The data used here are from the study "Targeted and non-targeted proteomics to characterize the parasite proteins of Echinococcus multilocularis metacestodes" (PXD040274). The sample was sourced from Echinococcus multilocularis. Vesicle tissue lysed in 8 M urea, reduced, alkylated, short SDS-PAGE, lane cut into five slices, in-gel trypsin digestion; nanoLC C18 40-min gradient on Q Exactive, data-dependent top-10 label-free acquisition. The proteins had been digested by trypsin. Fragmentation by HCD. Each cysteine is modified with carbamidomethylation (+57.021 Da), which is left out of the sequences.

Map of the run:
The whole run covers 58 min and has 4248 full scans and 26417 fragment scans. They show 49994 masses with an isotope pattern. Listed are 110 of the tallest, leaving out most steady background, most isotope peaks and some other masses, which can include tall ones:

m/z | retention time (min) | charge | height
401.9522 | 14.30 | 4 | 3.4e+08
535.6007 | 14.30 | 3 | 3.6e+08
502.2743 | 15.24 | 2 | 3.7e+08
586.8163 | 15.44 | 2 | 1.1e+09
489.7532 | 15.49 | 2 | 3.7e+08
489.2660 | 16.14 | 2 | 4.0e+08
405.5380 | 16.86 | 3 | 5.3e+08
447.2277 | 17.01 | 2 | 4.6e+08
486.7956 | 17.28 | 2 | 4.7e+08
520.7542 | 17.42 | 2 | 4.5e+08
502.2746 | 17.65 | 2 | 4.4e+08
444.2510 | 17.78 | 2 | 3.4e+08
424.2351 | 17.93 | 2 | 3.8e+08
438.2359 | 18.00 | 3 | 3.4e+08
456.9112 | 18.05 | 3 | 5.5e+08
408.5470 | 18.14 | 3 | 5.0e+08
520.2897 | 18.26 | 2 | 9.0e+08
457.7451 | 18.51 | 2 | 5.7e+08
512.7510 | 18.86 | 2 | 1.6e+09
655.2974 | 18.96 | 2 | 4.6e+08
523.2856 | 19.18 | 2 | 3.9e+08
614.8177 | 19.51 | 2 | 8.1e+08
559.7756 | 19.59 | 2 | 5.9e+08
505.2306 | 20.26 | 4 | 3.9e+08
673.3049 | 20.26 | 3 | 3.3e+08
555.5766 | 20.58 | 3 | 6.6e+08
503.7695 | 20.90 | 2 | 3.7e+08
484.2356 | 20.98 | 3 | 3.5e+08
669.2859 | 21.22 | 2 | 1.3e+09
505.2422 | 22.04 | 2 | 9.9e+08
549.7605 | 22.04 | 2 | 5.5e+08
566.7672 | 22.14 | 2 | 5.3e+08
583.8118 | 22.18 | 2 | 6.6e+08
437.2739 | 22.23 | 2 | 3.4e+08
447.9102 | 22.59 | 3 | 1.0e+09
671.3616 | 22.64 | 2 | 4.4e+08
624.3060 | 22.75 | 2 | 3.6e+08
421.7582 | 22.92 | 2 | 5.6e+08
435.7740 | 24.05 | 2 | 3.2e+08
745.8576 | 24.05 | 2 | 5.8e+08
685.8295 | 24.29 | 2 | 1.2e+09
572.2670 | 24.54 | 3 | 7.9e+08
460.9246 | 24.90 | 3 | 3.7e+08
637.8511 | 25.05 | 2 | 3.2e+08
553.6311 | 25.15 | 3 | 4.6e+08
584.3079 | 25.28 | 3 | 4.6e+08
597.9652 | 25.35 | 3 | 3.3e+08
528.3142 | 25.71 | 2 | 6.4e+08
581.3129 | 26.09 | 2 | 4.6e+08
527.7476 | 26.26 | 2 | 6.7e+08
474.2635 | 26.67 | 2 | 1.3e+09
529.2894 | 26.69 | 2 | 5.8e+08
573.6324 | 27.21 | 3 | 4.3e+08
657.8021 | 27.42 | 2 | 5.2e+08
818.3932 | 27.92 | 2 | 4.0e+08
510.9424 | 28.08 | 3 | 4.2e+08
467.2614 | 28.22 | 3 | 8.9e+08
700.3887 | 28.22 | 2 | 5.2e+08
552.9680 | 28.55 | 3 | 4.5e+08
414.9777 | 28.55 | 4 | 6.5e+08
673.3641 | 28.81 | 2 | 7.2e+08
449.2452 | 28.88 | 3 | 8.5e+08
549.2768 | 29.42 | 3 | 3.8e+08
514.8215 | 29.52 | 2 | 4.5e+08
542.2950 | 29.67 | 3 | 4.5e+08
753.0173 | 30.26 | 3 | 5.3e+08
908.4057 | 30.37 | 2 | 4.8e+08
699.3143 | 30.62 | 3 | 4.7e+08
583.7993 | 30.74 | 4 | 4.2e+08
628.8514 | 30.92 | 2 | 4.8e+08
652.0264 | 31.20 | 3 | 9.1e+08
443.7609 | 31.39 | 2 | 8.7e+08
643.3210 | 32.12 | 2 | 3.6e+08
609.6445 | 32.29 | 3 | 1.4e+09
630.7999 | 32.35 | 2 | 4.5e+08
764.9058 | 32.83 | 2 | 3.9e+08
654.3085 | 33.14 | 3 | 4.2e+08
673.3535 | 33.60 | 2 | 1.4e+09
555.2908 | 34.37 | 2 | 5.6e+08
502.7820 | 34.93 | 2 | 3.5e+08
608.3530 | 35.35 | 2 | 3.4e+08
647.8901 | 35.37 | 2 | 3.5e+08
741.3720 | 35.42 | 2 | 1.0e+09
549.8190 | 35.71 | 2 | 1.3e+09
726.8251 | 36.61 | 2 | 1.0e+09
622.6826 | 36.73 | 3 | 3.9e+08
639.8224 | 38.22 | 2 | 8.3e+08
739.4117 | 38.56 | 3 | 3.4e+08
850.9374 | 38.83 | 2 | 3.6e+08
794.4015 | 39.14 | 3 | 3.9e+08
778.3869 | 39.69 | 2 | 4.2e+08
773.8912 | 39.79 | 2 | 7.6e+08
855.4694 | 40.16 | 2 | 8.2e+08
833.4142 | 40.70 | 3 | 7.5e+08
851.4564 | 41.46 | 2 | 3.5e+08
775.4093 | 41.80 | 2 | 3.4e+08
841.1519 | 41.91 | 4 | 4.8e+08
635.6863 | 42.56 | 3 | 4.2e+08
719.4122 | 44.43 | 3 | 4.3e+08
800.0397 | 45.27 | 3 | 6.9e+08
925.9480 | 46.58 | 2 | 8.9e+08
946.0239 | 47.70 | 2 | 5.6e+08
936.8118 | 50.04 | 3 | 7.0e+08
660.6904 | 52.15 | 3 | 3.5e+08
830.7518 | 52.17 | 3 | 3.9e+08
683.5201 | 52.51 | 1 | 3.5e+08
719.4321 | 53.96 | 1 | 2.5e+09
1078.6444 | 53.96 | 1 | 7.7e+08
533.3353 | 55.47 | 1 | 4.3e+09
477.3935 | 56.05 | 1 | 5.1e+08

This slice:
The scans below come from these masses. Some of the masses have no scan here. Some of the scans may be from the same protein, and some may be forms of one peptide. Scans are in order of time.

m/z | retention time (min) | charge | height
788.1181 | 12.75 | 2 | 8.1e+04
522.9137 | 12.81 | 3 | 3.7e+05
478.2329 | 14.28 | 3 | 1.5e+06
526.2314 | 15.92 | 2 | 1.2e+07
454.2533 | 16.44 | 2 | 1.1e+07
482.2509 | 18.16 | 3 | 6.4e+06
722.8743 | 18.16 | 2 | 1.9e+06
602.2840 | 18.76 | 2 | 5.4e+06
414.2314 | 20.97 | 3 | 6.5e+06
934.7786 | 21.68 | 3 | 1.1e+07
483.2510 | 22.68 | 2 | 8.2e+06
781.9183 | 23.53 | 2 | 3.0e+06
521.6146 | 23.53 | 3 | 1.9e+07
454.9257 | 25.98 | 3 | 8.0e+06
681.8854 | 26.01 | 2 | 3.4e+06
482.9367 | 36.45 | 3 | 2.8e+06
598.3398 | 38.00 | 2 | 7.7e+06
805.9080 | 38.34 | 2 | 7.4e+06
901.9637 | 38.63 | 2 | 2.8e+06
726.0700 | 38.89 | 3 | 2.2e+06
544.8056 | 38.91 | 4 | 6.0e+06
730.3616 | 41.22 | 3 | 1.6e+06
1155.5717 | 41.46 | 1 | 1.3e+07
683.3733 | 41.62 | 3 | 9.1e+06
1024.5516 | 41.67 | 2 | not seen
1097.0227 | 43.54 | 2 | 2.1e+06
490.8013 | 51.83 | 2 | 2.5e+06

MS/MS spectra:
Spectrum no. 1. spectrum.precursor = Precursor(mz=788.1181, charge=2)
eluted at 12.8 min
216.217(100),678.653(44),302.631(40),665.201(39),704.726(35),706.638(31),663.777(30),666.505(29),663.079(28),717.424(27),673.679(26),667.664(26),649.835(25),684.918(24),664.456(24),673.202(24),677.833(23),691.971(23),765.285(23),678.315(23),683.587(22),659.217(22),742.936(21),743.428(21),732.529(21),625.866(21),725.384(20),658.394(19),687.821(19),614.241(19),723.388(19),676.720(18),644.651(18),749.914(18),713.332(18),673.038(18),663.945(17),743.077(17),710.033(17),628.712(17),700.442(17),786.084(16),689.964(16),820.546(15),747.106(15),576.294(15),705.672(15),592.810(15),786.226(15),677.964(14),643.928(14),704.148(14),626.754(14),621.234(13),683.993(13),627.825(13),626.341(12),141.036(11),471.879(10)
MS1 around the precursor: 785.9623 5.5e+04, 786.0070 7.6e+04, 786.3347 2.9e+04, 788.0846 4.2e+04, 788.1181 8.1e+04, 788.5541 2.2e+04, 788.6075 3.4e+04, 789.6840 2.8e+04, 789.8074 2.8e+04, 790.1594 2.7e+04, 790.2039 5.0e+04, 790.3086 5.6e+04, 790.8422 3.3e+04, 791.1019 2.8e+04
Fragment ions: no assignments
Candidate: not identified

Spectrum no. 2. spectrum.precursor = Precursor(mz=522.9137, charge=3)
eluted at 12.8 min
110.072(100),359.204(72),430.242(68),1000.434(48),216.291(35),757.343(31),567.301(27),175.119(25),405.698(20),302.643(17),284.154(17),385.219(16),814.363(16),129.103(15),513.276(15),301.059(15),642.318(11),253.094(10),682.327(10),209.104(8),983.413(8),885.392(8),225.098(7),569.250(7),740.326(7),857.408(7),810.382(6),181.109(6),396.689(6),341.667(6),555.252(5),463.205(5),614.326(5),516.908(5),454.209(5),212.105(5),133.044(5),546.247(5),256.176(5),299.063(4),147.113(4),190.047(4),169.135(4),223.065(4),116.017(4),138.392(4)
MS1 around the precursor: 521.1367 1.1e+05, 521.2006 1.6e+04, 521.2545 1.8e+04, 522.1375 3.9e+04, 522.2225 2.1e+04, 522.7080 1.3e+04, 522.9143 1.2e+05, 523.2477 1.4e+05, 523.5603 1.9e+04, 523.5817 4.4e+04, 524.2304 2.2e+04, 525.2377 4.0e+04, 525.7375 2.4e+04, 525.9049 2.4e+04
Fragment ions:
m/z 175.119: y1 +R
m/z 359.204: y3 +PS
m/z 430.242: y4 +A
m/z 567.301: y5 +H
m/z 284.154: y5^2
m/z 682.327: y6 +D
m/z 341.667: y6^2
m/z 810.382: y8 +GA
m/z 405.698: y8^2
m/z 463.205: y9^2 +D
m/z 256.176: b2 +RV
m/z 385.219: b3 +E
m/z 513.276: b4 +Q
m/z 642.318: b5 +E
m/z 757.343: b6 +D
m/z 814.363: b7 +G
m/z 1000.434: b9 +AD
m/z 569.250: b10^2 +H
m/z 396.689: y8-18^2
m/z 454.209: y9-18^2
m/z 740.326: b6-17
m/z 983.413: b9-17
m/z 614.326: a5
m/z 516.908: parent-18^3
m/z 181.109: internal HA-28
m/z 209.104: internal HA
m/z 225.098: internal DH-28
m/z 253.094: internal DH
m/z 110.072: immonium H
Candidate: RVEQEDGADHAPSR - almost certain, 99%
Protein: Squamous cell carcinoma antigen (EmuJ_000931100, A0A068YA00)

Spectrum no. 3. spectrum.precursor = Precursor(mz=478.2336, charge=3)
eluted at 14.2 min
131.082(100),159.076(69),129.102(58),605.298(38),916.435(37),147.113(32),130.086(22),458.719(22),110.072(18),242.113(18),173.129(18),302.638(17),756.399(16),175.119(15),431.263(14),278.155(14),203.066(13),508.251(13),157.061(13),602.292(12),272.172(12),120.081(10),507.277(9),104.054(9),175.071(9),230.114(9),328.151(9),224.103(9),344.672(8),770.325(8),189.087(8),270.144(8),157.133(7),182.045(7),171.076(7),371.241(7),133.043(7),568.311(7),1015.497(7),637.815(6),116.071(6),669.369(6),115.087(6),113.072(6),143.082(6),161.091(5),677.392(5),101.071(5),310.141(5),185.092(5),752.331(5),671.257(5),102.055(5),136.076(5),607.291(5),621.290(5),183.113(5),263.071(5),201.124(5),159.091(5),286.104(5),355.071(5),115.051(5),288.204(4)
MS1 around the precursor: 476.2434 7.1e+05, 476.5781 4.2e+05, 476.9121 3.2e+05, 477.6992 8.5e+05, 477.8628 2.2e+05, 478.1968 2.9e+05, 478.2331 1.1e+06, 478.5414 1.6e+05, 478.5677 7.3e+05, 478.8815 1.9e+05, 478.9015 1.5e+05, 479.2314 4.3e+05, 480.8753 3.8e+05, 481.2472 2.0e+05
Fragment ions:
m/z 147.113: y1 +K
m/z 431.263: y4 +GQV
m/z 669.369: y6 +TH
m/z 756.399: y7 +S
m/z 916.435: y8 +C
m/z 458.719: y8^2
m/z 1015.497: y9 +V
m/z 508.251: y9^2
m/z 602.292: y11^2 +ST
m/z 637.815: y12^2 +A
m/z 159.076: b2 +SA
m/z 230.114: b3 +A
m/z 129.102: y1-18
m/z 130.086: y1-17
m/z 131.082: a2
m/z 115.087: internal AA-28
m/z 143.082: internal AA
m/z 161.091: internal ST-28
m/z 171.076: internal ST-18
m/z 173.129: internal TV-28
m/z 183.113: internal TV-18
m/z 189.087: internal ST
m/z 201.124: internal TV
m/z 101.071: immonium Q
m/z 110.072: immonium H
m/z 133.043: immonium C(cam)
Candidate: SAASTVCSTHGQVK - almost certain, 99%
Protein: Squamous cell carcinoma antigen (EmuJ_000931100, A0A068YA00)

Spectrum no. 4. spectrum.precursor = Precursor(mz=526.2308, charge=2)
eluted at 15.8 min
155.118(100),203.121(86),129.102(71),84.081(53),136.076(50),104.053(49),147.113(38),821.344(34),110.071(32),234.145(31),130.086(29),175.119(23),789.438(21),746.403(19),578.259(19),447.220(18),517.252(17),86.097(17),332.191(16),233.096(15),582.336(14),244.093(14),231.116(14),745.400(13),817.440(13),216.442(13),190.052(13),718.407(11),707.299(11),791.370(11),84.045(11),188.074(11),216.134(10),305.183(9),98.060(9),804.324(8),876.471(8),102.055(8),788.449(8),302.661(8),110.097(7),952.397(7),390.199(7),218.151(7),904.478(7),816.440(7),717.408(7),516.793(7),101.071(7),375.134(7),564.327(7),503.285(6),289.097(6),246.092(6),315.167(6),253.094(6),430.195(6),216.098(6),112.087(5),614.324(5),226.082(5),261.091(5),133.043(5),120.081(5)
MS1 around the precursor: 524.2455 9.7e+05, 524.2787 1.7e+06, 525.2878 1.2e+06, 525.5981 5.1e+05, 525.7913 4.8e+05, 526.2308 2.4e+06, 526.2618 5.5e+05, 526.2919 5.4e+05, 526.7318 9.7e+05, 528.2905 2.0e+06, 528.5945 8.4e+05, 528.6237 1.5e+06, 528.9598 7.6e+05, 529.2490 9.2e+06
Fragment ions:
m/z 147.113: y1 +K
m/z 218.151: y2 +A
m/z 332.191: y3 +N
m/z 447.220: y4 +D
m/z 578.259: y5 +M
m/z 707.299: y6 +E
m/z 821.344: y7 +N
m/z 231.116: b2 +VM
m/z 129.102: y1-18
m/z 130.086: y1-17
m/z 315.167: y3-17
m/z 430.195: y4-17
m/z 804.324: y7-17
m/z 203.121: a2
m/z 375.134: internal MNE
m/z 84.045: immonium E-18
m/z 84.081: immonium K-17
m/z 102.055: immonium E
m/z 104.053: immonium M
Candidate: VMNEMDNAK - almost certain, 99%
Protein: ATP binding cassette sub family B (A0A0S4MMS1)
Further peaks fit a co-eluting peptide: RGIGPTYASK, charge 2, m/z 525.29; its peaks: y2 234.145, y3 305.183, b6 582.336, b7 745.400, b8 816.440

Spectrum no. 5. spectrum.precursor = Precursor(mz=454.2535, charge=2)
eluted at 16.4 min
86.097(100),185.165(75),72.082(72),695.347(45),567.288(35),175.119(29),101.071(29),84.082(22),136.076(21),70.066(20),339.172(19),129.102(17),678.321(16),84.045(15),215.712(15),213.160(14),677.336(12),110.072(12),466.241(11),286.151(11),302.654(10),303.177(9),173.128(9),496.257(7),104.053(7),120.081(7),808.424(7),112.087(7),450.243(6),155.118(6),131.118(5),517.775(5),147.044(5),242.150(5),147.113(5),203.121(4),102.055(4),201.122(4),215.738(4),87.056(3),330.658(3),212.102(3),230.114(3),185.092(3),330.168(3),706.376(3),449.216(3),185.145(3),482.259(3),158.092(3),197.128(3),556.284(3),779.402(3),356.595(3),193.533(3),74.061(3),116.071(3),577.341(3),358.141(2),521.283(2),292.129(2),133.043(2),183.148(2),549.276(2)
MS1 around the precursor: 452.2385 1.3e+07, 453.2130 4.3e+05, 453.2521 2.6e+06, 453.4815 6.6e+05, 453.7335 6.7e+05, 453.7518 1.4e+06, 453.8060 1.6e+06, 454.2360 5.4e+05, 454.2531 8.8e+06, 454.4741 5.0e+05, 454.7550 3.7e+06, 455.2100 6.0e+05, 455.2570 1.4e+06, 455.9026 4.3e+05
Fragment ions:
m/z 175.119: y1 +R
m/z 303.177: y2 +Q
m/z 466.241: y3 +Y
m/z 567.288: y4 +T
m/z 695.347: y5 +Q
m/z 808.424: y6 +L
m/z 213.160: b2 +VL
m/z 158.092: y1-17
m/z 286.151: y2-17
m/z 449.216: y3-17
m/z 549.276: y4-18
m/z 677.336: y5-18
m/z 678.321: y5-17
m/z 339.172: y5-18^2
m/z 185.165: a2
m/z 212.102: internal QT-18
m/z 230.114: internal QT
m/z 242.150: internal LQ
m/z 292.129: internal YQ
m/z 72.082: immonium V
m/z 74.061: immonium T
m/z 84.045: immonium Q-17
m/z 86.097: immonium L/I
m/z 101.071: immonium Q
m/z 112.087: immonium R-17
m/z 136.076: immonium Y
Candidate: VLQTYQR - almost certain, 99%
Protein: adenylate cyclase (EmuJ_001004700, A0A068YG79)

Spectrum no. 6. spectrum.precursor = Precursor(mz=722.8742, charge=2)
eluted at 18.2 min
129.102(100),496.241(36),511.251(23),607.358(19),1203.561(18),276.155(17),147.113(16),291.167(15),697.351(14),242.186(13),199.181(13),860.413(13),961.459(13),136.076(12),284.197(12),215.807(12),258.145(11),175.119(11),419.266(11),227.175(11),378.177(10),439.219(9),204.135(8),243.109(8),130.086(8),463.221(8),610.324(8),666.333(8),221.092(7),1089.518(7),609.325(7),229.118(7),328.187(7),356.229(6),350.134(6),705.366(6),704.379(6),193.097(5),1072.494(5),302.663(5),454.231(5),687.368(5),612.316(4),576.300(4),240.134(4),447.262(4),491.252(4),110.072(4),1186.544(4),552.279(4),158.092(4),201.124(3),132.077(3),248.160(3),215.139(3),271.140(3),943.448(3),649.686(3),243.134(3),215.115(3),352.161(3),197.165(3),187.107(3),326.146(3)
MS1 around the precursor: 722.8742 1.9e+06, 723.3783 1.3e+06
Fragment ions:
m/z 147.113: y1 +K
m/z 204.135: y2 +G
m/z 291.167: y3 +S
m/z 454.231: y4 +Y
m/z 511.251: y5 +G
m/z 610.324: y6 +V
m/z 697.351: y7 +S
m/z 860.413: y8 +Y
m/z 961.459: y9 +T
m/z 1089.518: y10 +Q
m/z 1203.561: y11 +N
m/z 666.333: y12^2 +K
m/z 242.186: b2 +LK
m/z 356.229: b3 +N
m/z 129.102: y1-18
m/z 130.086: y1-17
m/z 187.107: y2-17
m/z 943.448: y9-18
m/z 1072.494: y10-17
m/z 1186.544: y11-17
m/z 136.076: immonium Y
Candidate: LKNQTYSVGYSGK - almost certain, 99%
Protein: adenylate cyclase (EmuJ_001004700, A0A068YG79)

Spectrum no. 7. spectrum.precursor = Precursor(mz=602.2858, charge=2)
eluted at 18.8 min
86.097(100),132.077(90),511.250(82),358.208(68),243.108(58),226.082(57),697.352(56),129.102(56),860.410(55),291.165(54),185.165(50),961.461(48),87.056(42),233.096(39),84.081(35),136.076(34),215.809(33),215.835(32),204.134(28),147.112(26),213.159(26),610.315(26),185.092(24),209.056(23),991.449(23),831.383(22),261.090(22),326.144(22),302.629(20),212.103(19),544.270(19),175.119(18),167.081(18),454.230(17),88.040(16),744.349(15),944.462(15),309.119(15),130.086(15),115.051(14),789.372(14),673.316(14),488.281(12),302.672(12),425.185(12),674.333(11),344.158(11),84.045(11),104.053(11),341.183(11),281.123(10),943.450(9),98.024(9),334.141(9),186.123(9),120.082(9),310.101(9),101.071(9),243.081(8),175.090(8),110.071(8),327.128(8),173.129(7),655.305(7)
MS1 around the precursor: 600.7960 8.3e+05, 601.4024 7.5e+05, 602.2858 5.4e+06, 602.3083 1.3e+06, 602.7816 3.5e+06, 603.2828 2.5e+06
Against scan 6, this peptide measures about 241.18 Da lighter. The peaks in common include scan 6's y2, y3, y4, y5, y6, y7, y8 and y9.
Fragment ions:
m/z 147.112: y1 +K
m/z 204.134: y2 +G
m/z 291.165: y3 +S
m/z 454.230: y4 +Y
m/z 511.250: y5 +G
m/z 610.315: y6 +V
m/z 697.352: y7 +S
m/z 860.410: y8 +Y
m/z 961.461: y9 +T
m/z 243.108: b2 +NQ
m/z 344.158: b3 +T
m/z 129.102: y1-18
m/z 130.086: y1-17
m/z 186.123: y2-18
m/z 943.450: y9-18
m/z 226.082: b2-17
m/z 326.144: b3-18
m/z 327.128: b3-17
m/z 87.056: a1
m/z 84.045: immonium Q-17
m/z 84.081: immonium K-17
m/z 101.071: immonium Q
m/z 136.076: immonium Y
Candidate: NQTYSVGYSGK - almost certain, 99%
Protein: adenylate cyclase (EmuJ_001004700, A0A068YG79)
Further peaks fit a co-eluting peptide: EMLSAEGEPNK, charge 2, m/z 602.78; its peaks: b2 261.090, y3 358.208, y5 544.270, y6 673.316, y7 744.349, y8 831.383, y9 944.462

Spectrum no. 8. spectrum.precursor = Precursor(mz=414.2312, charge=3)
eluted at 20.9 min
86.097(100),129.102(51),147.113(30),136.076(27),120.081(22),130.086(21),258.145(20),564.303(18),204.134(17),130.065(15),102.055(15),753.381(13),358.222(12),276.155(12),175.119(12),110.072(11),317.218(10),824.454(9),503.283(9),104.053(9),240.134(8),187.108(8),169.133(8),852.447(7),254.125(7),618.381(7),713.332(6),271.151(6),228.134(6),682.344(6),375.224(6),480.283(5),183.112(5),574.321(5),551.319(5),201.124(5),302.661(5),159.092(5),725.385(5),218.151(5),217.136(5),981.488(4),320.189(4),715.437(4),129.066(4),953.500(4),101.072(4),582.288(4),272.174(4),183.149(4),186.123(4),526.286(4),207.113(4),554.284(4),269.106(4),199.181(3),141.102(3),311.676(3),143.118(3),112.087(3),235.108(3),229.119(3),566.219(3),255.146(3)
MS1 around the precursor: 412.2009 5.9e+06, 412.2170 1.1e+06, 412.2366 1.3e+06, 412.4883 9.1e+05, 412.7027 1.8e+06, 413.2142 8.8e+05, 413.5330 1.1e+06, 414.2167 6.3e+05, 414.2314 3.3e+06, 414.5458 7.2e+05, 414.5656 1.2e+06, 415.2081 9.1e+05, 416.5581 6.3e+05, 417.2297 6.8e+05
Fragment ions:
m/z 147.113: y1 +K
m/z 276.155: y2 +E
m/z 375.224: y3 +V
m/z 503.283: y5 +GA
m/z 574.321: y6 +A
m/z 564.303: y10^2
m/z 228.134: b2 +IN
m/z 129.102: y1-18
m/z 130.086: y1-17
m/z 258.145: y2-18
m/z 554.284: internal NRPW
m/z 86.097: immonium L/I
m/z 102.055: immonium E
m/z 112.087: immonium R-17
m/z 159.092: immonium W
Candidate: INRPWAGAVEK - almost certain, 99%
Protein: Galactose-1-phosphate uridylyltransferase (EmuJ_000689300, A0A068Y818)
Further peaks fit a co-eluting peptide: MKETAEAYLGK, charge 3, m/z 414.21; its peaks: y2 204.134, y3 317.218, y4 480.283, y5 551.319, y8 852.447, y9 981.488

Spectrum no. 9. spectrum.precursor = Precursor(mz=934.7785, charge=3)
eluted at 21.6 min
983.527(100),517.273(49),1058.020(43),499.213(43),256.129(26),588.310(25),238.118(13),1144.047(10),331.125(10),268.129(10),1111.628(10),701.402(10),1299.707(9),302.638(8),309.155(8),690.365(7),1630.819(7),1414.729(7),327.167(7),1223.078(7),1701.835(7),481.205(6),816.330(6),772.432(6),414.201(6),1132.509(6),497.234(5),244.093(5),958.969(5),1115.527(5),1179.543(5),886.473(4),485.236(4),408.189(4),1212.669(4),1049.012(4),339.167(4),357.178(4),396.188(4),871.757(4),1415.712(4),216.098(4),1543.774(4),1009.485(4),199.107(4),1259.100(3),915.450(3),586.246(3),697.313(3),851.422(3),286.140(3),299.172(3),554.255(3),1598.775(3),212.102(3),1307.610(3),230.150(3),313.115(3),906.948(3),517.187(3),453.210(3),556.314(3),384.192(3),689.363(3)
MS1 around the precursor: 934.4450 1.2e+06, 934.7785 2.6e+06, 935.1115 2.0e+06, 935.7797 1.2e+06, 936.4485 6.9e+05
Fragment ions:
m/z 517.273: y5
m/z 588.310: y6 +A
m/z 701.402: y7 +L
m/z 772.432: y8 +A
m/z 886.473: y9 +N
m/z 983.527: y10 +P
m/z 1111.628: y11 +K
m/z 556.314: y11^2
m/z 1212.669: y12 +T
m/z 1299.707: y13 +S
m/z 1414.729: y14 +D
m/z 1543.774: y15 +E
m/z 1630.819: y16 +S
m/z 1701.835: y17 +A
m/z 851.422: y17^2
m/z 915.450: y18^2 +Q
m/z 958.969: y19^2 +S
m/z 1009.485: y20^2 +T
m/z 1058.020: y21^2 +P
m/z 1115.527: y22^2 +D
m/z 1144.047: y23^2 +G
m/z 1223.078: y25^2 +SA
m/z 286.140: b3 +TSP
m/z 357.178: b4 +A
m/z 906.948: y18-17^2
m/z 1049.012: y21-18^2
m/z 268.129: b3-18
m/z 339.167: b4-18
m/z 497.234: b6-18
m/z 554.255: b7-18
m/z 199.107: internal PT
m/z 212.102: internal PN
m/z 216.098: internal SQ
m/z 230.150: internal TK
m/z 238.118: internal SPA-18
m/z 244.093: internal AGD
m/z 256.129: internal SPA
m/z 299.172: internal NAL
m/z 327.167: internal PASA
m/z 331.125: internal SAGD
m/z 414.201: internal PTSQ
m/z 485.236: internal PTSQA
m/z 499.213: internal PASAGD
Candidate: TSPASAGDPTSQASEDSTKPNALAPGSTR via the M+1 peak - almost certain, 99%
Protein: Galactose-1-phosphate uridylyltransferase (EmuJ_000689300, A0A068Y818)

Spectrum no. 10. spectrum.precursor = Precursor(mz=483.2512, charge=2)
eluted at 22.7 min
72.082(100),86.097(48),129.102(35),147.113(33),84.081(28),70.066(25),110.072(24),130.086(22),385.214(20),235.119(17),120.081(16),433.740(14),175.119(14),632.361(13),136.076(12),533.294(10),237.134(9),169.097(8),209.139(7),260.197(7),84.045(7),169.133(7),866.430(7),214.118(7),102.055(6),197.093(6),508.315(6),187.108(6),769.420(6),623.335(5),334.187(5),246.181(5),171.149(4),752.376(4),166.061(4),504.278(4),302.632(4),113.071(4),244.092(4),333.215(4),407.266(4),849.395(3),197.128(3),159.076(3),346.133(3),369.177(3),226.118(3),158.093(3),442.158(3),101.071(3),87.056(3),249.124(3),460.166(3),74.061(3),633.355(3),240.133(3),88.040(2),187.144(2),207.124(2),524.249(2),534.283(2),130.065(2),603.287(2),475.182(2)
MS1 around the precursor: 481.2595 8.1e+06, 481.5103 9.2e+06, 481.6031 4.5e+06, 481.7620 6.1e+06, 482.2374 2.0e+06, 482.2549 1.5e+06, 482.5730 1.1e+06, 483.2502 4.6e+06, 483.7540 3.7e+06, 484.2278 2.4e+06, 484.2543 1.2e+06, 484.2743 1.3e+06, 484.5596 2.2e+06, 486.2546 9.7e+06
Fragment ions:
m/z 147.113: y1 +K
m/z 260.197: y2 +I
m/z 407.266: y3 +F
m/z 508.315: y4 +T
m/z 623.335: y5 +D
m/z 752.376: y6 +E
m/z 866.430: y7 +N
m/z 214.118: b2 +VN
m/z 129.102: y1-18
m/z 130.086: y1-17
m/z 849.395: y7-17
m/z 197.093: b2-17
m/z 244.092: internal NE
m/z 249.124: internal TF
m/z 460.166: internal NEDT
m/z 72.082: immonium V
m/z 74.061: immonium T
m/z 84.045: immonium E-18
m/z 84.081: immonium K-17
m/z 86.097: immonium L/I
m/z 87.056: immonium N
m/z 88.040: immonium D
m/z 102.055: immonium E
m/z 120.081: immonium F
Candidate: VNEDTFIK - almost certain, 99%
Protein: adenylate cyclase (EmuJ_001004700, A0A068YG79)

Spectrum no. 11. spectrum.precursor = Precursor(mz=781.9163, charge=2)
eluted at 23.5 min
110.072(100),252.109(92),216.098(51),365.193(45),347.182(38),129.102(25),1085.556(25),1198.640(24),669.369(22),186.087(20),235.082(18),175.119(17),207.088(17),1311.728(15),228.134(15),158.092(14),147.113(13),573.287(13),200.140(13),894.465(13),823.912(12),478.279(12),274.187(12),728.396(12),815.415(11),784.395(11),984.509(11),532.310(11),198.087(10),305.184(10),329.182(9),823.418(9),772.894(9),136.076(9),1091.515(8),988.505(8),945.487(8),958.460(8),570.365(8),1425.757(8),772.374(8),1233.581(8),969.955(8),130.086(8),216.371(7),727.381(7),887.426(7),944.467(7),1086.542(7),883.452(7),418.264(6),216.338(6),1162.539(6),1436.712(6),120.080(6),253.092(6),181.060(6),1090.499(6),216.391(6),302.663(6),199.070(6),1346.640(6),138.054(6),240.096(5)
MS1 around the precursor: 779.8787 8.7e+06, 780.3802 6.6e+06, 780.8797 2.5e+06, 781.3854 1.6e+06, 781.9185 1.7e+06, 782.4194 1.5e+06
Fragment ions:
m/z 147.113: y1 +K
m/z 305.184: y3 +GT
m/z 418.264: y4 +L
m/z 532.310: y5 +N
m/z 669.369: y6 +H
m/z 784.395: y7 +D
m/z 883.452: y8 +V
m/z 984.509: y9 +T
m/z 1085.556: y10 +T
m/z 1198.640: y11 +I
m/z 1311.728: y12 +I
m/z 1425.757: y13 +N
m/z 252.109: b2 +HN
m/z 365.193: b3 +I
m/z 478.279: b4 +I
m/z 894.465: b8
m/z 573.287: b10^2 +HN
m/z 129.102: y1-18
m/z 130.086: y1-17
m/z 235.082: b2-17
m/z 347.182: b3-18
m/z 200.140: internal NI-28
m/z 228.134: internal NI
m/z 253.092: internal DH
m/z 110.072: immonium H
Candidate: HNIITTVDHNLGTK - almost certain, 99%
Protein: adenylate cyclase (EmuJ_001004700, A0A068YG79)

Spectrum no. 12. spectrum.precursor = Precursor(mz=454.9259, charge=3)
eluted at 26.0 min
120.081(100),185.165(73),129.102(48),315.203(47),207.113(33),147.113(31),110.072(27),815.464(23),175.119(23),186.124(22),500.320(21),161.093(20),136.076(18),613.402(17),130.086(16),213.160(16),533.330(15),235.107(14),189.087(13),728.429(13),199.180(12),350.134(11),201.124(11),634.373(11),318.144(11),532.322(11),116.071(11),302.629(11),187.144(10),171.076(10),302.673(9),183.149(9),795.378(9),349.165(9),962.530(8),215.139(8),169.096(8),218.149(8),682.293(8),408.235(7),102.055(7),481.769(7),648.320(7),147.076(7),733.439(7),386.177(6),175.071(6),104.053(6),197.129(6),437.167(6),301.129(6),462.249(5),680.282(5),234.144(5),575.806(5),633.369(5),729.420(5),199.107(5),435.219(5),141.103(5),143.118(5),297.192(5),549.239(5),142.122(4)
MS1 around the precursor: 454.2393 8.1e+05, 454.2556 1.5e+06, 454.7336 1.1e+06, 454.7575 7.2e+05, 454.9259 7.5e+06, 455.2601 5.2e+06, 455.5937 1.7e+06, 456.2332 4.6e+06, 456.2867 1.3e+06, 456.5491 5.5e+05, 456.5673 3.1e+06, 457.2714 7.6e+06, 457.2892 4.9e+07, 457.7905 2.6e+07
Fragment ions:
m/z 147.113: y1 +K
m/z 218.149: y2 +A
m/z 315.203: y3 +P
m/z 500.320: y5 +GK
m/z 613.402: y6 +I
m/z 728.429: y7 +D
m/z 815.464: y8 +S
m/z 408.235: y8^2
m/z 962.530: y9 +F
m/z 481.769: y9^2
m/z 575.806: y11^2 +TS
m/z 213.160: b2 +VL
m/z 129.102: y1-18
m/z 130.086: y1-17
m/z 201.124: y2-17
m/z 297.192: y3-18
m/z 185.165: a2
m/z 141.103: internal PA-28
m/z 161.093: internal TS-28
m/z 169.096: internal PA
m/z 171.076: internal TS-18
m/z 186.124: internal GK
m/z 187.144: internal LT-28
m/z 189.087: internal TS
m/z 197.129: internal LT-18
m/z 207.113: internal SF-28
m/z 215.139: internal LT
m/z 235.107: internal SF
m/z 350.134: internal FSD
m/z 437.167: internal SFSD
m/z 120.081: immonium F
Candidate: VLTSFSDIGKPAK - almost certain, 99%
Protein: adenylate cyclase (EmuJ_001004700, A0A068YG79)

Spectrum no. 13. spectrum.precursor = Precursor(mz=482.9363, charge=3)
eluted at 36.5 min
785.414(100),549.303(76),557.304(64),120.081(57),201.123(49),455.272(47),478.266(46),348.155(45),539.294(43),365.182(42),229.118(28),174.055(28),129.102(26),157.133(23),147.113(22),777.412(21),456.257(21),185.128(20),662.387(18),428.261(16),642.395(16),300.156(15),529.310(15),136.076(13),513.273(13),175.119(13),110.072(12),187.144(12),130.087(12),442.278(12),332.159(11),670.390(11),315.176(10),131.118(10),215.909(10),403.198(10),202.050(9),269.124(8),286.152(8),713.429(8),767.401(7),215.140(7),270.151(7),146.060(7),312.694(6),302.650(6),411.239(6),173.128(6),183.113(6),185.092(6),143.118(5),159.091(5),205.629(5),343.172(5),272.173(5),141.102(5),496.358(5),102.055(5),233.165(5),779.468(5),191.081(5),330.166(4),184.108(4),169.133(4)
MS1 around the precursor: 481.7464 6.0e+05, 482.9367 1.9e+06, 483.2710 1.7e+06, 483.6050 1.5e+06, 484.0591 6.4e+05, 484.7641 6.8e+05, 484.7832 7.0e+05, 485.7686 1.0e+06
Fragment ions: no assignments
Candidate: no confident match

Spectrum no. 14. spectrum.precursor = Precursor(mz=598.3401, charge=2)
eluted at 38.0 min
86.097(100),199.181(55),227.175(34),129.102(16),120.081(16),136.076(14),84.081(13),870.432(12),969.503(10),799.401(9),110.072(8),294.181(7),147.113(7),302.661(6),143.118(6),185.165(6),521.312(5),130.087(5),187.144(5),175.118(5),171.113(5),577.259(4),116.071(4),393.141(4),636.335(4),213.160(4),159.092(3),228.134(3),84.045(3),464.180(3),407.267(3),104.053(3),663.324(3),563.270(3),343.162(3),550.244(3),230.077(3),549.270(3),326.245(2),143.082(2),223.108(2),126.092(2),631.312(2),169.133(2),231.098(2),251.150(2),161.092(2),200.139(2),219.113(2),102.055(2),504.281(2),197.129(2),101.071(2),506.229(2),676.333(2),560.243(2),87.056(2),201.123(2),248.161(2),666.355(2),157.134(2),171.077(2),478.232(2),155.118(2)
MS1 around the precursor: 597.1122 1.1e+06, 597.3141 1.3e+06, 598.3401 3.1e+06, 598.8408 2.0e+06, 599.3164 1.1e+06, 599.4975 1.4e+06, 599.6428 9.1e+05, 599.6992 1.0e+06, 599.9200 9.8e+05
Fragment ions:
m/z 147.113: y1 +K
m/z 294.181: y2 +F
m/z 407.267: y3 +L
m/z 521.312: y4 +N
m/z 636.335: y5 +D
m/z 799.401: y6 +Y
m/z 870.432: y7 +A
m/z 969.503: y8 +V
m/z 227.175: b2 +IL
m/z 326.245: b3 +V
m/z 129.102: y1-18
m/z 130.087: y1-17
m/z 504.281: y4-17
m/z 199.181: a2
m/z 143.118: internal VA-28
m/z 171.113: internal VA
m/z 185.165: internal LV-28
m/z 200.139: internal NL-28
m/z 213.160: internal LV
m/z 228.134: internal NL
m/z 230.077: internal DN
m/z 343.162: internal DNL
m/z 393.141: internal YDN
m/z 464.180: internal AYDN
m/z 84.081: immonium K-17
m/z 86.097: immonium L/I
m/z 87.056: immonium N
m/z 120.081: immonium F
m/z 136.076: immonium Y
Candidate: ILVAYDNLFK - almost certain, 99%
Protein: Galactose-1-phosphate uridylyltransferase (EmuJ_000689300, A0A068Y818)

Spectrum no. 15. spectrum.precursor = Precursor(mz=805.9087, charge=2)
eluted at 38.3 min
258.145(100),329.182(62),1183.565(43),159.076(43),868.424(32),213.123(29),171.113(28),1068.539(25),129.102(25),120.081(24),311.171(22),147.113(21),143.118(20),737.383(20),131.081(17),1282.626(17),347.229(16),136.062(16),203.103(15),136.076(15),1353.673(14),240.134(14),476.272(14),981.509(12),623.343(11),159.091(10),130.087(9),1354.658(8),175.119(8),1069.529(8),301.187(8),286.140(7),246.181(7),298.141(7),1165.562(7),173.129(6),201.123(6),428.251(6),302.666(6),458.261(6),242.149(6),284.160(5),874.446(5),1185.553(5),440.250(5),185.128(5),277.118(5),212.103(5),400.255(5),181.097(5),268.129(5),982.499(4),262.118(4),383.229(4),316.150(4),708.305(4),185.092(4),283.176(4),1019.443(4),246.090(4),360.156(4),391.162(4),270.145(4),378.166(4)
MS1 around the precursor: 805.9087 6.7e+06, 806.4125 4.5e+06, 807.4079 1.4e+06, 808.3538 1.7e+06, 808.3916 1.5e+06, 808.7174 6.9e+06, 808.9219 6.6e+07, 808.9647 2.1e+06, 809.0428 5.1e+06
Fragment ions:
m/z 147.113: y1 +K
m/z 246.181: y2 +V
m/z 347.229: y3 +T
m/z 476.272: y4 +E
m/z 623.343: y5 +F
m/z 737.383: y6 +N
m/z 868.424: y7 +M
m/z 981.509: y8 +L
m/z 1068.539: y9 +S
m/z 1183.565: y10 +D
m/z 1282.626: y11 +V
m/z 1353.673: y12 +A
m/z 159.076: b2 +SA
m/z 258.145: b3 +V
m/z 329.182: b4 +A
m/z 428.251: b5 +V
m/z 129.102: y1-18
m/z 130.087: y1-17
m/z 458.261: y4-18
m/z 1165.562: y10-18
m/z 240.134: b3-18
m/z 311.171: b4-18
m/z 131.081: a2
m/z 301.187: a4
m/z 400.255: a5
m/z 143.118: internal AV-28
m/z 171.113: internal AV
m/z 173.129: internal SL-28
m/z 201.123: internal SL
m/z 242.149: internal AVA
m/z 246.090: internal MN
m/z 262.118: internal NF
m/z 277.118: internal FE
m/z 286.140: internal AVD
m/z 298.141: internal DSL-18
m/z 316.150: internal DSL
m/z 360.156: internal FET-18
m/z 378.166: internal FET
m/z 391.162: internal NFE
m/z 120.081: immonium F
Candidate: SAVAVDSLMNFETVK - almost certain, 99%
Protein: ATP binding cassette sub family B (A0A0S4MMS1)

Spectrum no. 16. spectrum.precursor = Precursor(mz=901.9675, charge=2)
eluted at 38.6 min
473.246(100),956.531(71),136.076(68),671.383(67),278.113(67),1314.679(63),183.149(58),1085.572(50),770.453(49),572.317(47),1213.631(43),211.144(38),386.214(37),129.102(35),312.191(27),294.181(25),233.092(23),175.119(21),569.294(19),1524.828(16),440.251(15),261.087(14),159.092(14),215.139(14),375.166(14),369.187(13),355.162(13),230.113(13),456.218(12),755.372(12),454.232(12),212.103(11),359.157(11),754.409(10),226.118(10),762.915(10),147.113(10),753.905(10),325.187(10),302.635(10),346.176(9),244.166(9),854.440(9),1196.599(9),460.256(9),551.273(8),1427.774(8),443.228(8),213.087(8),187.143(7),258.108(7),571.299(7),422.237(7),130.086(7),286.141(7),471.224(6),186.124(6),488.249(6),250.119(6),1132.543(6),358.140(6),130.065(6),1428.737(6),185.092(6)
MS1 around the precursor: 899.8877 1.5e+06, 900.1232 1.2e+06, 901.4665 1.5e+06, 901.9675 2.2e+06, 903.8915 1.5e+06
Fragment ions:
m/z 175.119: y1 +R
m/z 386.214: y3 +PN
m/z 473.246: y4 +S
m/z 572.317: y5 +V
m/z 671.383: y6 +V
m/z 770.453: y7 +V
m/z 956.531: y8 +W
m/z 1085.572: y9 +E
m/z 1213.631: y10 +Q
m/z 1314.679: y11 +T
m/z 1427.774: y12 +L
m/z 1524.828: y13 +P
m/z 762.915: y13^2
m/z 278.113: b2 +YN
m/z 375.166: b3 +P
m/z 488.249: b4 +L
m/z 369.187: y3-17
m/z 456.218: y4-17
m/z 1196.599: y10-17
m/z 753.905: y13-18^2
m/z 261.087: b2-17
m/z 358.140: b3-17
m/z 471.224: b4-17
m/z 250.119: a2
m/z 460.256: a4
m/z 183.149: internal PL-28
m/z 185.092: internal SP
m/z 187.143: internal LT-28
m/z 211.144: internal PL
m/z 212.103: internal NP
m/z 215.139: internal LT
m/z 230.113: internal TQ
m/z 258.108: internal QE
m/z 294.181: internal PLT-18
m/z 312.191: internal PLT
m/z 325.187: internal NPL
m/z 359.157: internal TQE
m/z 440.251: internal PLTQ
m/z 569.294: internal PLTQE
m/z 755.372: internal PLTQEW
m/z 136.076: immonium Y
m/z 159.092: immonium W
m/z 754.409: y13-18^2 iso1
Candidate: YNPLTQEWVVVSPNR via the M+1 peak - almost certain, 99%
Protein: Galactose-1-phosphate uridylyltransferase (EmuJ_000689300, A0A068Y818)

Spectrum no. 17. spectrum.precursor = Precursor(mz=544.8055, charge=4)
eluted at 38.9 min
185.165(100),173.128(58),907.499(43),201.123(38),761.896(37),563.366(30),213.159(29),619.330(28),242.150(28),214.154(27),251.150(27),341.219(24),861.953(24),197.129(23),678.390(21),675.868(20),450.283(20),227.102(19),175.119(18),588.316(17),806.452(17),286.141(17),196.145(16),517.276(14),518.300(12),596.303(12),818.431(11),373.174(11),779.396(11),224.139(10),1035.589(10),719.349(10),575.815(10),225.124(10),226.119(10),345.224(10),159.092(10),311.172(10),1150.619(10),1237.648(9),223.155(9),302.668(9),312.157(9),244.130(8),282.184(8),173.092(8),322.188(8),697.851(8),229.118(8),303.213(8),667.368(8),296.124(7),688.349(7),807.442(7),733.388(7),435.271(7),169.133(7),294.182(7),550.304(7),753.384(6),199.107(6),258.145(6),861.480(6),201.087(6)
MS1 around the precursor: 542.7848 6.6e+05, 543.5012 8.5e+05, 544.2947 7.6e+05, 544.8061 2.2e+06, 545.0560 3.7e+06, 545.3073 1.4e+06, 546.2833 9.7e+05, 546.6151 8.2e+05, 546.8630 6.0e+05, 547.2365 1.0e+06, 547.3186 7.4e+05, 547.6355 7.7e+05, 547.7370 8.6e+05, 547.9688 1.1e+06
Fragment ions:
m/z 303.213: y2 +RK
m/z 450.283: y3 +F
m/z 563.366: y4 +I
m/z 282.184: y4^2
m/z 678.390: y5 +D
m/z 806.452: y6 +Q
m/z 907.499: y7 +T
m/z 1035.589: y8 +K
m/z 518.300: y8^2
m/z 1150.619: y9 +D
m/z 575.815: y9^2
m/z 1237.648: y10 +S
m/z 619.330: y10^2
m/z 675.868: y11^2 +L
m/z 733.388: y12^2 +D
m/z 761.896: y13^2 +G
m/z 818.431: y14^2 +L
m/z 861.953: y15^2 +S
m/z 213.159: b2 +VI
m/z 341.219: b3 +Q
m/z 753.384: y13-17^2
m/z 185.165: a2
m/z 173.128: internal LS-28
m/z 201.123: internal LS
m/z 214.154: internal IQ-28
m/z 229.118: internal DL
m/z 242.150: internal IQ
m/z 244.130: internal DK
m/z 258.145: internal SLG
m/z 286.141: internal LGD
m/z 373.174: internal SLGD
Candidate: VIQLSLGDLSDKTQDIFRK - almost certain, 99%
Protein: Small ribosomal subunit protein eS1 (EmuJ_001011600, A0A068YJF4)

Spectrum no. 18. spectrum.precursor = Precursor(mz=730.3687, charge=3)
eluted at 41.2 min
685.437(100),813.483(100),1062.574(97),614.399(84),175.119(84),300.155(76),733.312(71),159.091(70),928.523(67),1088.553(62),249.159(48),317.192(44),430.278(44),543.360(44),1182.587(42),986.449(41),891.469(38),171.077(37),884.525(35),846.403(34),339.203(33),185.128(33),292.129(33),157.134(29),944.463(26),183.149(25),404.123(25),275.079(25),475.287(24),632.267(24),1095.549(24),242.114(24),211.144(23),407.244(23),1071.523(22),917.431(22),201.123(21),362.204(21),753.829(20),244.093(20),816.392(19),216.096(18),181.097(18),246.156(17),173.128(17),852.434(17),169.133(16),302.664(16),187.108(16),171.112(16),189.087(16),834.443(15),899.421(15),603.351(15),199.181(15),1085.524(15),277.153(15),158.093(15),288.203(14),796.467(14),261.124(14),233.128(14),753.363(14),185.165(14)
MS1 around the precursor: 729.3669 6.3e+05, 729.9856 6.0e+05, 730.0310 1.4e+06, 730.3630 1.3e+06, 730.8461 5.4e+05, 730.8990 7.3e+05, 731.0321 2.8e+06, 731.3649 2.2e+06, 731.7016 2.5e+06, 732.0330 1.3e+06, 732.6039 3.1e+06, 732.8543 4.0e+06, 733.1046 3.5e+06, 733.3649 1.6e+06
Fragment ions:
m/z 362.204: y3 +SQK
m/z 475.287: y4 +L
m/z 603.351: y5 +Q
m/z 813.483: y7 +PL
m/z 407.244: y7^2
m/z 884.525: y8 +A
m/z 189.087: b2 +TS
m/z 171.077: b2-18
m/z 159.091: immonium W
Candidate: TSSPYSFGWYQAPLQLSQK via the M+1 peak - more likely than not, 80%; or other - less likely, 20%
Protein: Galactose-1-phosphate uridylyltransferase (EmuJ_000689300, A0A068Y818), if the peptide is right

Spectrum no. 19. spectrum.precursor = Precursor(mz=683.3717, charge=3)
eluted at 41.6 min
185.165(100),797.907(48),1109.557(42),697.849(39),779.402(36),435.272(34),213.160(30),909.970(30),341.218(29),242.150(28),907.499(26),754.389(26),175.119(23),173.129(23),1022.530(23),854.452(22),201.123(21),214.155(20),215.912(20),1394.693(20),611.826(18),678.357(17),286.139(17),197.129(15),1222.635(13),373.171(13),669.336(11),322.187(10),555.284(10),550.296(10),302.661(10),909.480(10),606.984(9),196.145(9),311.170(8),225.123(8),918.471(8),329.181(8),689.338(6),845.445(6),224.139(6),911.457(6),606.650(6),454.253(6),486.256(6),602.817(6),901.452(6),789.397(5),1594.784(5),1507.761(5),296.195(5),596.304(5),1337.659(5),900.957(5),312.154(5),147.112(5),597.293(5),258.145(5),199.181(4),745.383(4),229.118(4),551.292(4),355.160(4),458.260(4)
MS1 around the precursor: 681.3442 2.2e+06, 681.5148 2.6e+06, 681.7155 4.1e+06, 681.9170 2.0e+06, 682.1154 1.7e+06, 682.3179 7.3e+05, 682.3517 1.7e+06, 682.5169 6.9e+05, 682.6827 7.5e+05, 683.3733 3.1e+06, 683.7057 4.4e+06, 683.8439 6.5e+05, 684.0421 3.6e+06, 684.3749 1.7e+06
Compared with scan 17, this peptide measures about 128.10 Da lighter. The peaks in common include scan 17's b2 and b3. Shifted by that mass: scan 17's y2 to 175.119 (y1 here), y3 to 322.187 (y2 here), y4 to 435.272 (y3 here), y5 to 550.296 (y4 here), y6 to 678.357 (y5 here).
Fragment ions:
m/z 175.119: y1 +R
m/z 322.187: y2 +F
m/z 435.272: y3 +I
m/z 550.296: y4 +D
m/z 678.357: y5 +Q
m/z 779.402: y6 +T
m/z 907.499: y7 +K
m/z 454.253: y7^2
m/z 1022.530: y8 +D
m/z 1109.557: y9 +S
m/z 555.284: y9^2
m/z 1222.635: y10 +L
m/z 611.826: y10^2
m/z 1337.659: y11 +D
m/z 669.336: y11^2
m/z 1394.693: y12 +G
m/z 697.849: y12^2
m/z 1507.761: y13 +L
m/z 754.389: y13^2
m/z 797.907: y14^2 +S
m/z 854.452: y15^2 +L
m/z 918.471: y16^2 +Q
m/z 213.160: b2 +VI
m/z 341.218: b3 +Q
m/z 602.817: y10-18^2
m/z 689.338: y12-17^2
m/z 745.383: y13-18^2
m/z 789.397: y14-17^2
m/z 845.445: y15-18^2
m/z 909.480: y16-18^2
m/z 909.970: y16-17^2
m/z 185.165: a2
m/z 173.129: internal LS-28
m/z 201.123: internal LS
m/z 214.155: internal IQ-28
m/z 229.118: internal DL
m/z 242.150: internal IQ
m/z 258.145: internal SLG
m/z 286.139: internal LGD
m/z 311.170: internal QLS-18
m/z 329.181: internal QLS
m/z 373.171: internal SLGD
Candidate: VIQLSLGDLSDKTQDIFR - almost certain, 99%
Protein: Small ribosomal subunit protein eS1 (EmuJ_001011600, A0A068YJF4)

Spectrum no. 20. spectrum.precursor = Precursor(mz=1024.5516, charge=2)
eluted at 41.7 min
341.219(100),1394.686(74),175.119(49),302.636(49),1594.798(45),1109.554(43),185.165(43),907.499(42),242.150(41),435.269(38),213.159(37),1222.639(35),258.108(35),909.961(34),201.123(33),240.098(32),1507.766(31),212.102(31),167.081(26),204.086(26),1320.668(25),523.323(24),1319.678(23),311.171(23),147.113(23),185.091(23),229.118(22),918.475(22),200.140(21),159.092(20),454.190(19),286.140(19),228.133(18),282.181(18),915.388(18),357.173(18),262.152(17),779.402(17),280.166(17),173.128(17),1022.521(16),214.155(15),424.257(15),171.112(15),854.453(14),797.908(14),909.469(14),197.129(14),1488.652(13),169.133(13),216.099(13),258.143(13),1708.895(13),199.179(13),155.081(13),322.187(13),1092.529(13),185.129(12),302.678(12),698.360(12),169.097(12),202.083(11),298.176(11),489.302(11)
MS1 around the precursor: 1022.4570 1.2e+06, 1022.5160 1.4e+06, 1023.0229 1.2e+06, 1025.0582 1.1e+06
The same neutral mass as scan 19, at another charge and at about the same time. The peaks in common include that scan's y8, y9, y10, y12, y13, y14^2, y15^2 and y16^2.
Fragment ions:
m/z 175.119: y1 +R
m/z 322.187: y2 +F
m/z 435.269: y3 +I
m/z 779.402: y6 +TQD
m/z 907.499: y7 +K
m/z 1022.521: y8 +D
m/z 1109.554: y9 +S
m/z 1222.639: y10 +L
m/z 1394.686: y12 +GD
m/z 1507.766: y13 +L
m/z 1594.798: y14 +S
m/z 797.908: y14^2
m/z 854.453: y15^2 +L
m/z 918.475: y16^2 +Q
m/z 213.159: b2 +VI
m/z 341.219: b3 +Q
m/z 1092.529: y9-17
m/z 909.469: y16-18^2
m/z 909.961: y16-17^2
m/z 523.323: b5-18
m/z 1708.895: b16-18
m/z 185.165: a2
m/z 171.112: internal LG
m/z 173.128: internal LS-28
m/z 201.123: internal LS
m/z 214.155: internal IQ-28
m/z 229.118: internal DL
m/z 242.150: internal IQ
m/z 258.143: internal SLG
m/z 286.140: internal LGD
m/z 357.173: internal QDI
Candidate: VIQLSLGDLSDKTQDIFR - almost certain, 99%
Protein: Small ribosomal subunit protein eS1 (EmuJ_001011600, A0A068YJF4)

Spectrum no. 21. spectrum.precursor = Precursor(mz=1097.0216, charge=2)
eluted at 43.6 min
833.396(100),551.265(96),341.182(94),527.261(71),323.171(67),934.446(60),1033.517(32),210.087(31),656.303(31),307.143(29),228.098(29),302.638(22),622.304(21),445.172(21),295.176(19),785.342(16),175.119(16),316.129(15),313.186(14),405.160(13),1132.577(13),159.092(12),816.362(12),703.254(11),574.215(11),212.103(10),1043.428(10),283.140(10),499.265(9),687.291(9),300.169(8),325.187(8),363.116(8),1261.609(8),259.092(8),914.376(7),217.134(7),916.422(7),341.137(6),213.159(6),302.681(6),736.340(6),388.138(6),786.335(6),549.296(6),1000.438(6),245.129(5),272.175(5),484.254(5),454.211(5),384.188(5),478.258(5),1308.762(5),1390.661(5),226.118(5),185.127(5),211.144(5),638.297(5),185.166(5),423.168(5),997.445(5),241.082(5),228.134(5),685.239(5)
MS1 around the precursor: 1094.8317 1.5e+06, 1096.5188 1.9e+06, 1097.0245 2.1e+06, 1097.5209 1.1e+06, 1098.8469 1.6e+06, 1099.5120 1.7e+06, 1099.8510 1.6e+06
Fragment ions: no assignments
Candidate: not identified

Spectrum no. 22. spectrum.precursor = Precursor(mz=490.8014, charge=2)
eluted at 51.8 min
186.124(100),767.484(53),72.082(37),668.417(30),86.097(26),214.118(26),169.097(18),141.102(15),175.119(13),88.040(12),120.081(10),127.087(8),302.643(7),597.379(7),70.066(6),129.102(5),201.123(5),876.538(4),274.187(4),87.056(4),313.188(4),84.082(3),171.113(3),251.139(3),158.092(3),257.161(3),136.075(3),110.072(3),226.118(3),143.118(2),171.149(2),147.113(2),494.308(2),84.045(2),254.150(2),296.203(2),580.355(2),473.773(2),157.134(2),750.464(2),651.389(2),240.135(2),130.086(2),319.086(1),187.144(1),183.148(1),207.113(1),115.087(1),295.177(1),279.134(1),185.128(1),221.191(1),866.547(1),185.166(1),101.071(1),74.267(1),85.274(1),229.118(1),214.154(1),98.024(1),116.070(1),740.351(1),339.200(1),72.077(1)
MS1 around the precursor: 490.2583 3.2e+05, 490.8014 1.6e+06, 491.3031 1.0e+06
Fragment ions: no assignments
Candidate: none found

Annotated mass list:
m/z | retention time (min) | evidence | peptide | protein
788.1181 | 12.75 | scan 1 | unassigned | -
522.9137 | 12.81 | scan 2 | RVEQEDGADHAPSR | Squamous cell carcinoma antigen (A0A068YA00)
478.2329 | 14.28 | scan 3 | SAASTVCSTHGQVK | Squamous cell carcinoma antigen (A0A068YA00)
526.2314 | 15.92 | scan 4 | VMNEMDNAK | ATP binding cassette sub family B (A0A0S4MMS1)
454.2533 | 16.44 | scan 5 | VLQTYQR | adenylate cyclase (A0A068YG79)
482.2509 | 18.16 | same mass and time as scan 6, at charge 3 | LKNQTYSVGYSGK | adenylate cyclase (A0A068YG79)
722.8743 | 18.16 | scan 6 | LKNQTYSVGYSGK | adenylate cyclase (A0A068YG79)
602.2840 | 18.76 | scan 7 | NQTYSVGYSGK | adenylate cyclase (A0A068YG79)
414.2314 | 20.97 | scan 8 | INRPWAGAVEK | Galactose-1-phosphate uridylyltransferase (A0A068Y818)
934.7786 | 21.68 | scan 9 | TSPASAGDPTSQASEDSTKPNALAPGSTR via the M+1 peak | Galactose-1-phosphate uridylyltransferase (A0A068Y818)
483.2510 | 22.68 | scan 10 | VNEDTFIK | adenylate cyclase (A0A068YG79)
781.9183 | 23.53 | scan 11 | HNIITTVDHNLGTK | adenylate cyclase (A0A068YG79)
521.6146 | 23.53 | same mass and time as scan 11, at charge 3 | HNIITTVDHNLGTK | adenylate cyclase (A0A068YG79)
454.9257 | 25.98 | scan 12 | VLTSFSDIGKPAK | adenylate cyclase (A0A068YG79)
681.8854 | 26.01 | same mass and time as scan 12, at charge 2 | VLTSFSDIGKPAK | adenylate cyclase (A0A068YG79)
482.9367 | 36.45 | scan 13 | unassigned | -
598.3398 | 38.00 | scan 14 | ILVAYDNLFK | Galactose-1-phosphate uridylyltransferase (A0A068Y818)
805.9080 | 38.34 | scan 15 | SAVAVDSLMNFETVK | ATP binding cassette sub family B (A0A0S4MMS1)
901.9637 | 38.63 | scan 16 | YNPLTQEWVVVSPNR via the M+1 peak | Galactose-1-phosphate uridylyltransferase (A0A068Y818)
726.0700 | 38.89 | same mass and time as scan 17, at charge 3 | VIQLSLGDLSDKTQDIFRK | Small ribosomal subunit protein eS1 (A0A068YJF4)
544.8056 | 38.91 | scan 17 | VIQLSLGDLSDKTQDIFRK | Small ribosomal subunit protein eS1 (A0A068YJF4)
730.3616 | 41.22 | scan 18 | TSSPYSFGWYQAPLQLSQK via the M+1 peak (uncertain) | Galactose-1-phosphate uridylyltransferase (A0A068Y818), if the peptide is right
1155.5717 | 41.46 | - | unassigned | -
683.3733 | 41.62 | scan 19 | VIQLSLGDLSDKTQDIFR | Small ribosomal subunit protein eS1 (A0A068YJF4)
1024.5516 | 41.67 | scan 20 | VIQLSLGDLSDKTQDIFR | Small ribosomal subunit protein eS1 (A0A068YJF4)
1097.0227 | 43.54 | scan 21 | unassigned | -
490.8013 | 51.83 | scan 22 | unassigned | -

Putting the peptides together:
- Scans 2 and 3: 2 peptides of Squamous cell carcinoma antigen (EmuJ_000931100, A0A068YA00). These scans cover residues 622-635 and 897-910 of its 978 residues.
- Scans 4 and 15: 2 peptides of ATP binding cassette sub family B (A0A0S4MMS1). These scans cover residues 84-107 of its 233 residues.
- Scans 5, 6, 7, 10, 11 and 12: 6 peptides of adenylate cyclase (EmuJ_001004700, A0A068YG79). These scans cover residues 1167-1179, 1257-1270, 1324-1336, 1354-1360 and 1386-1393 of its 1441 residues.
- Scans 8, 9, 14 and 16: 4 peptides of Galactose-1-phosphate uridylyltransferase (EmuJ_000689300, A0A068Y818). These scans cover residues 21-75 and 289-298 of its 378 residues. Scan 18 may belong here too.
- Scans 17, 19 and 20: 2 peptides of Small ribosomal subunit protein eS1 (EmuJ_001011600, A0A068YJF4). These scans cover residues 76-94 of its 243 residues.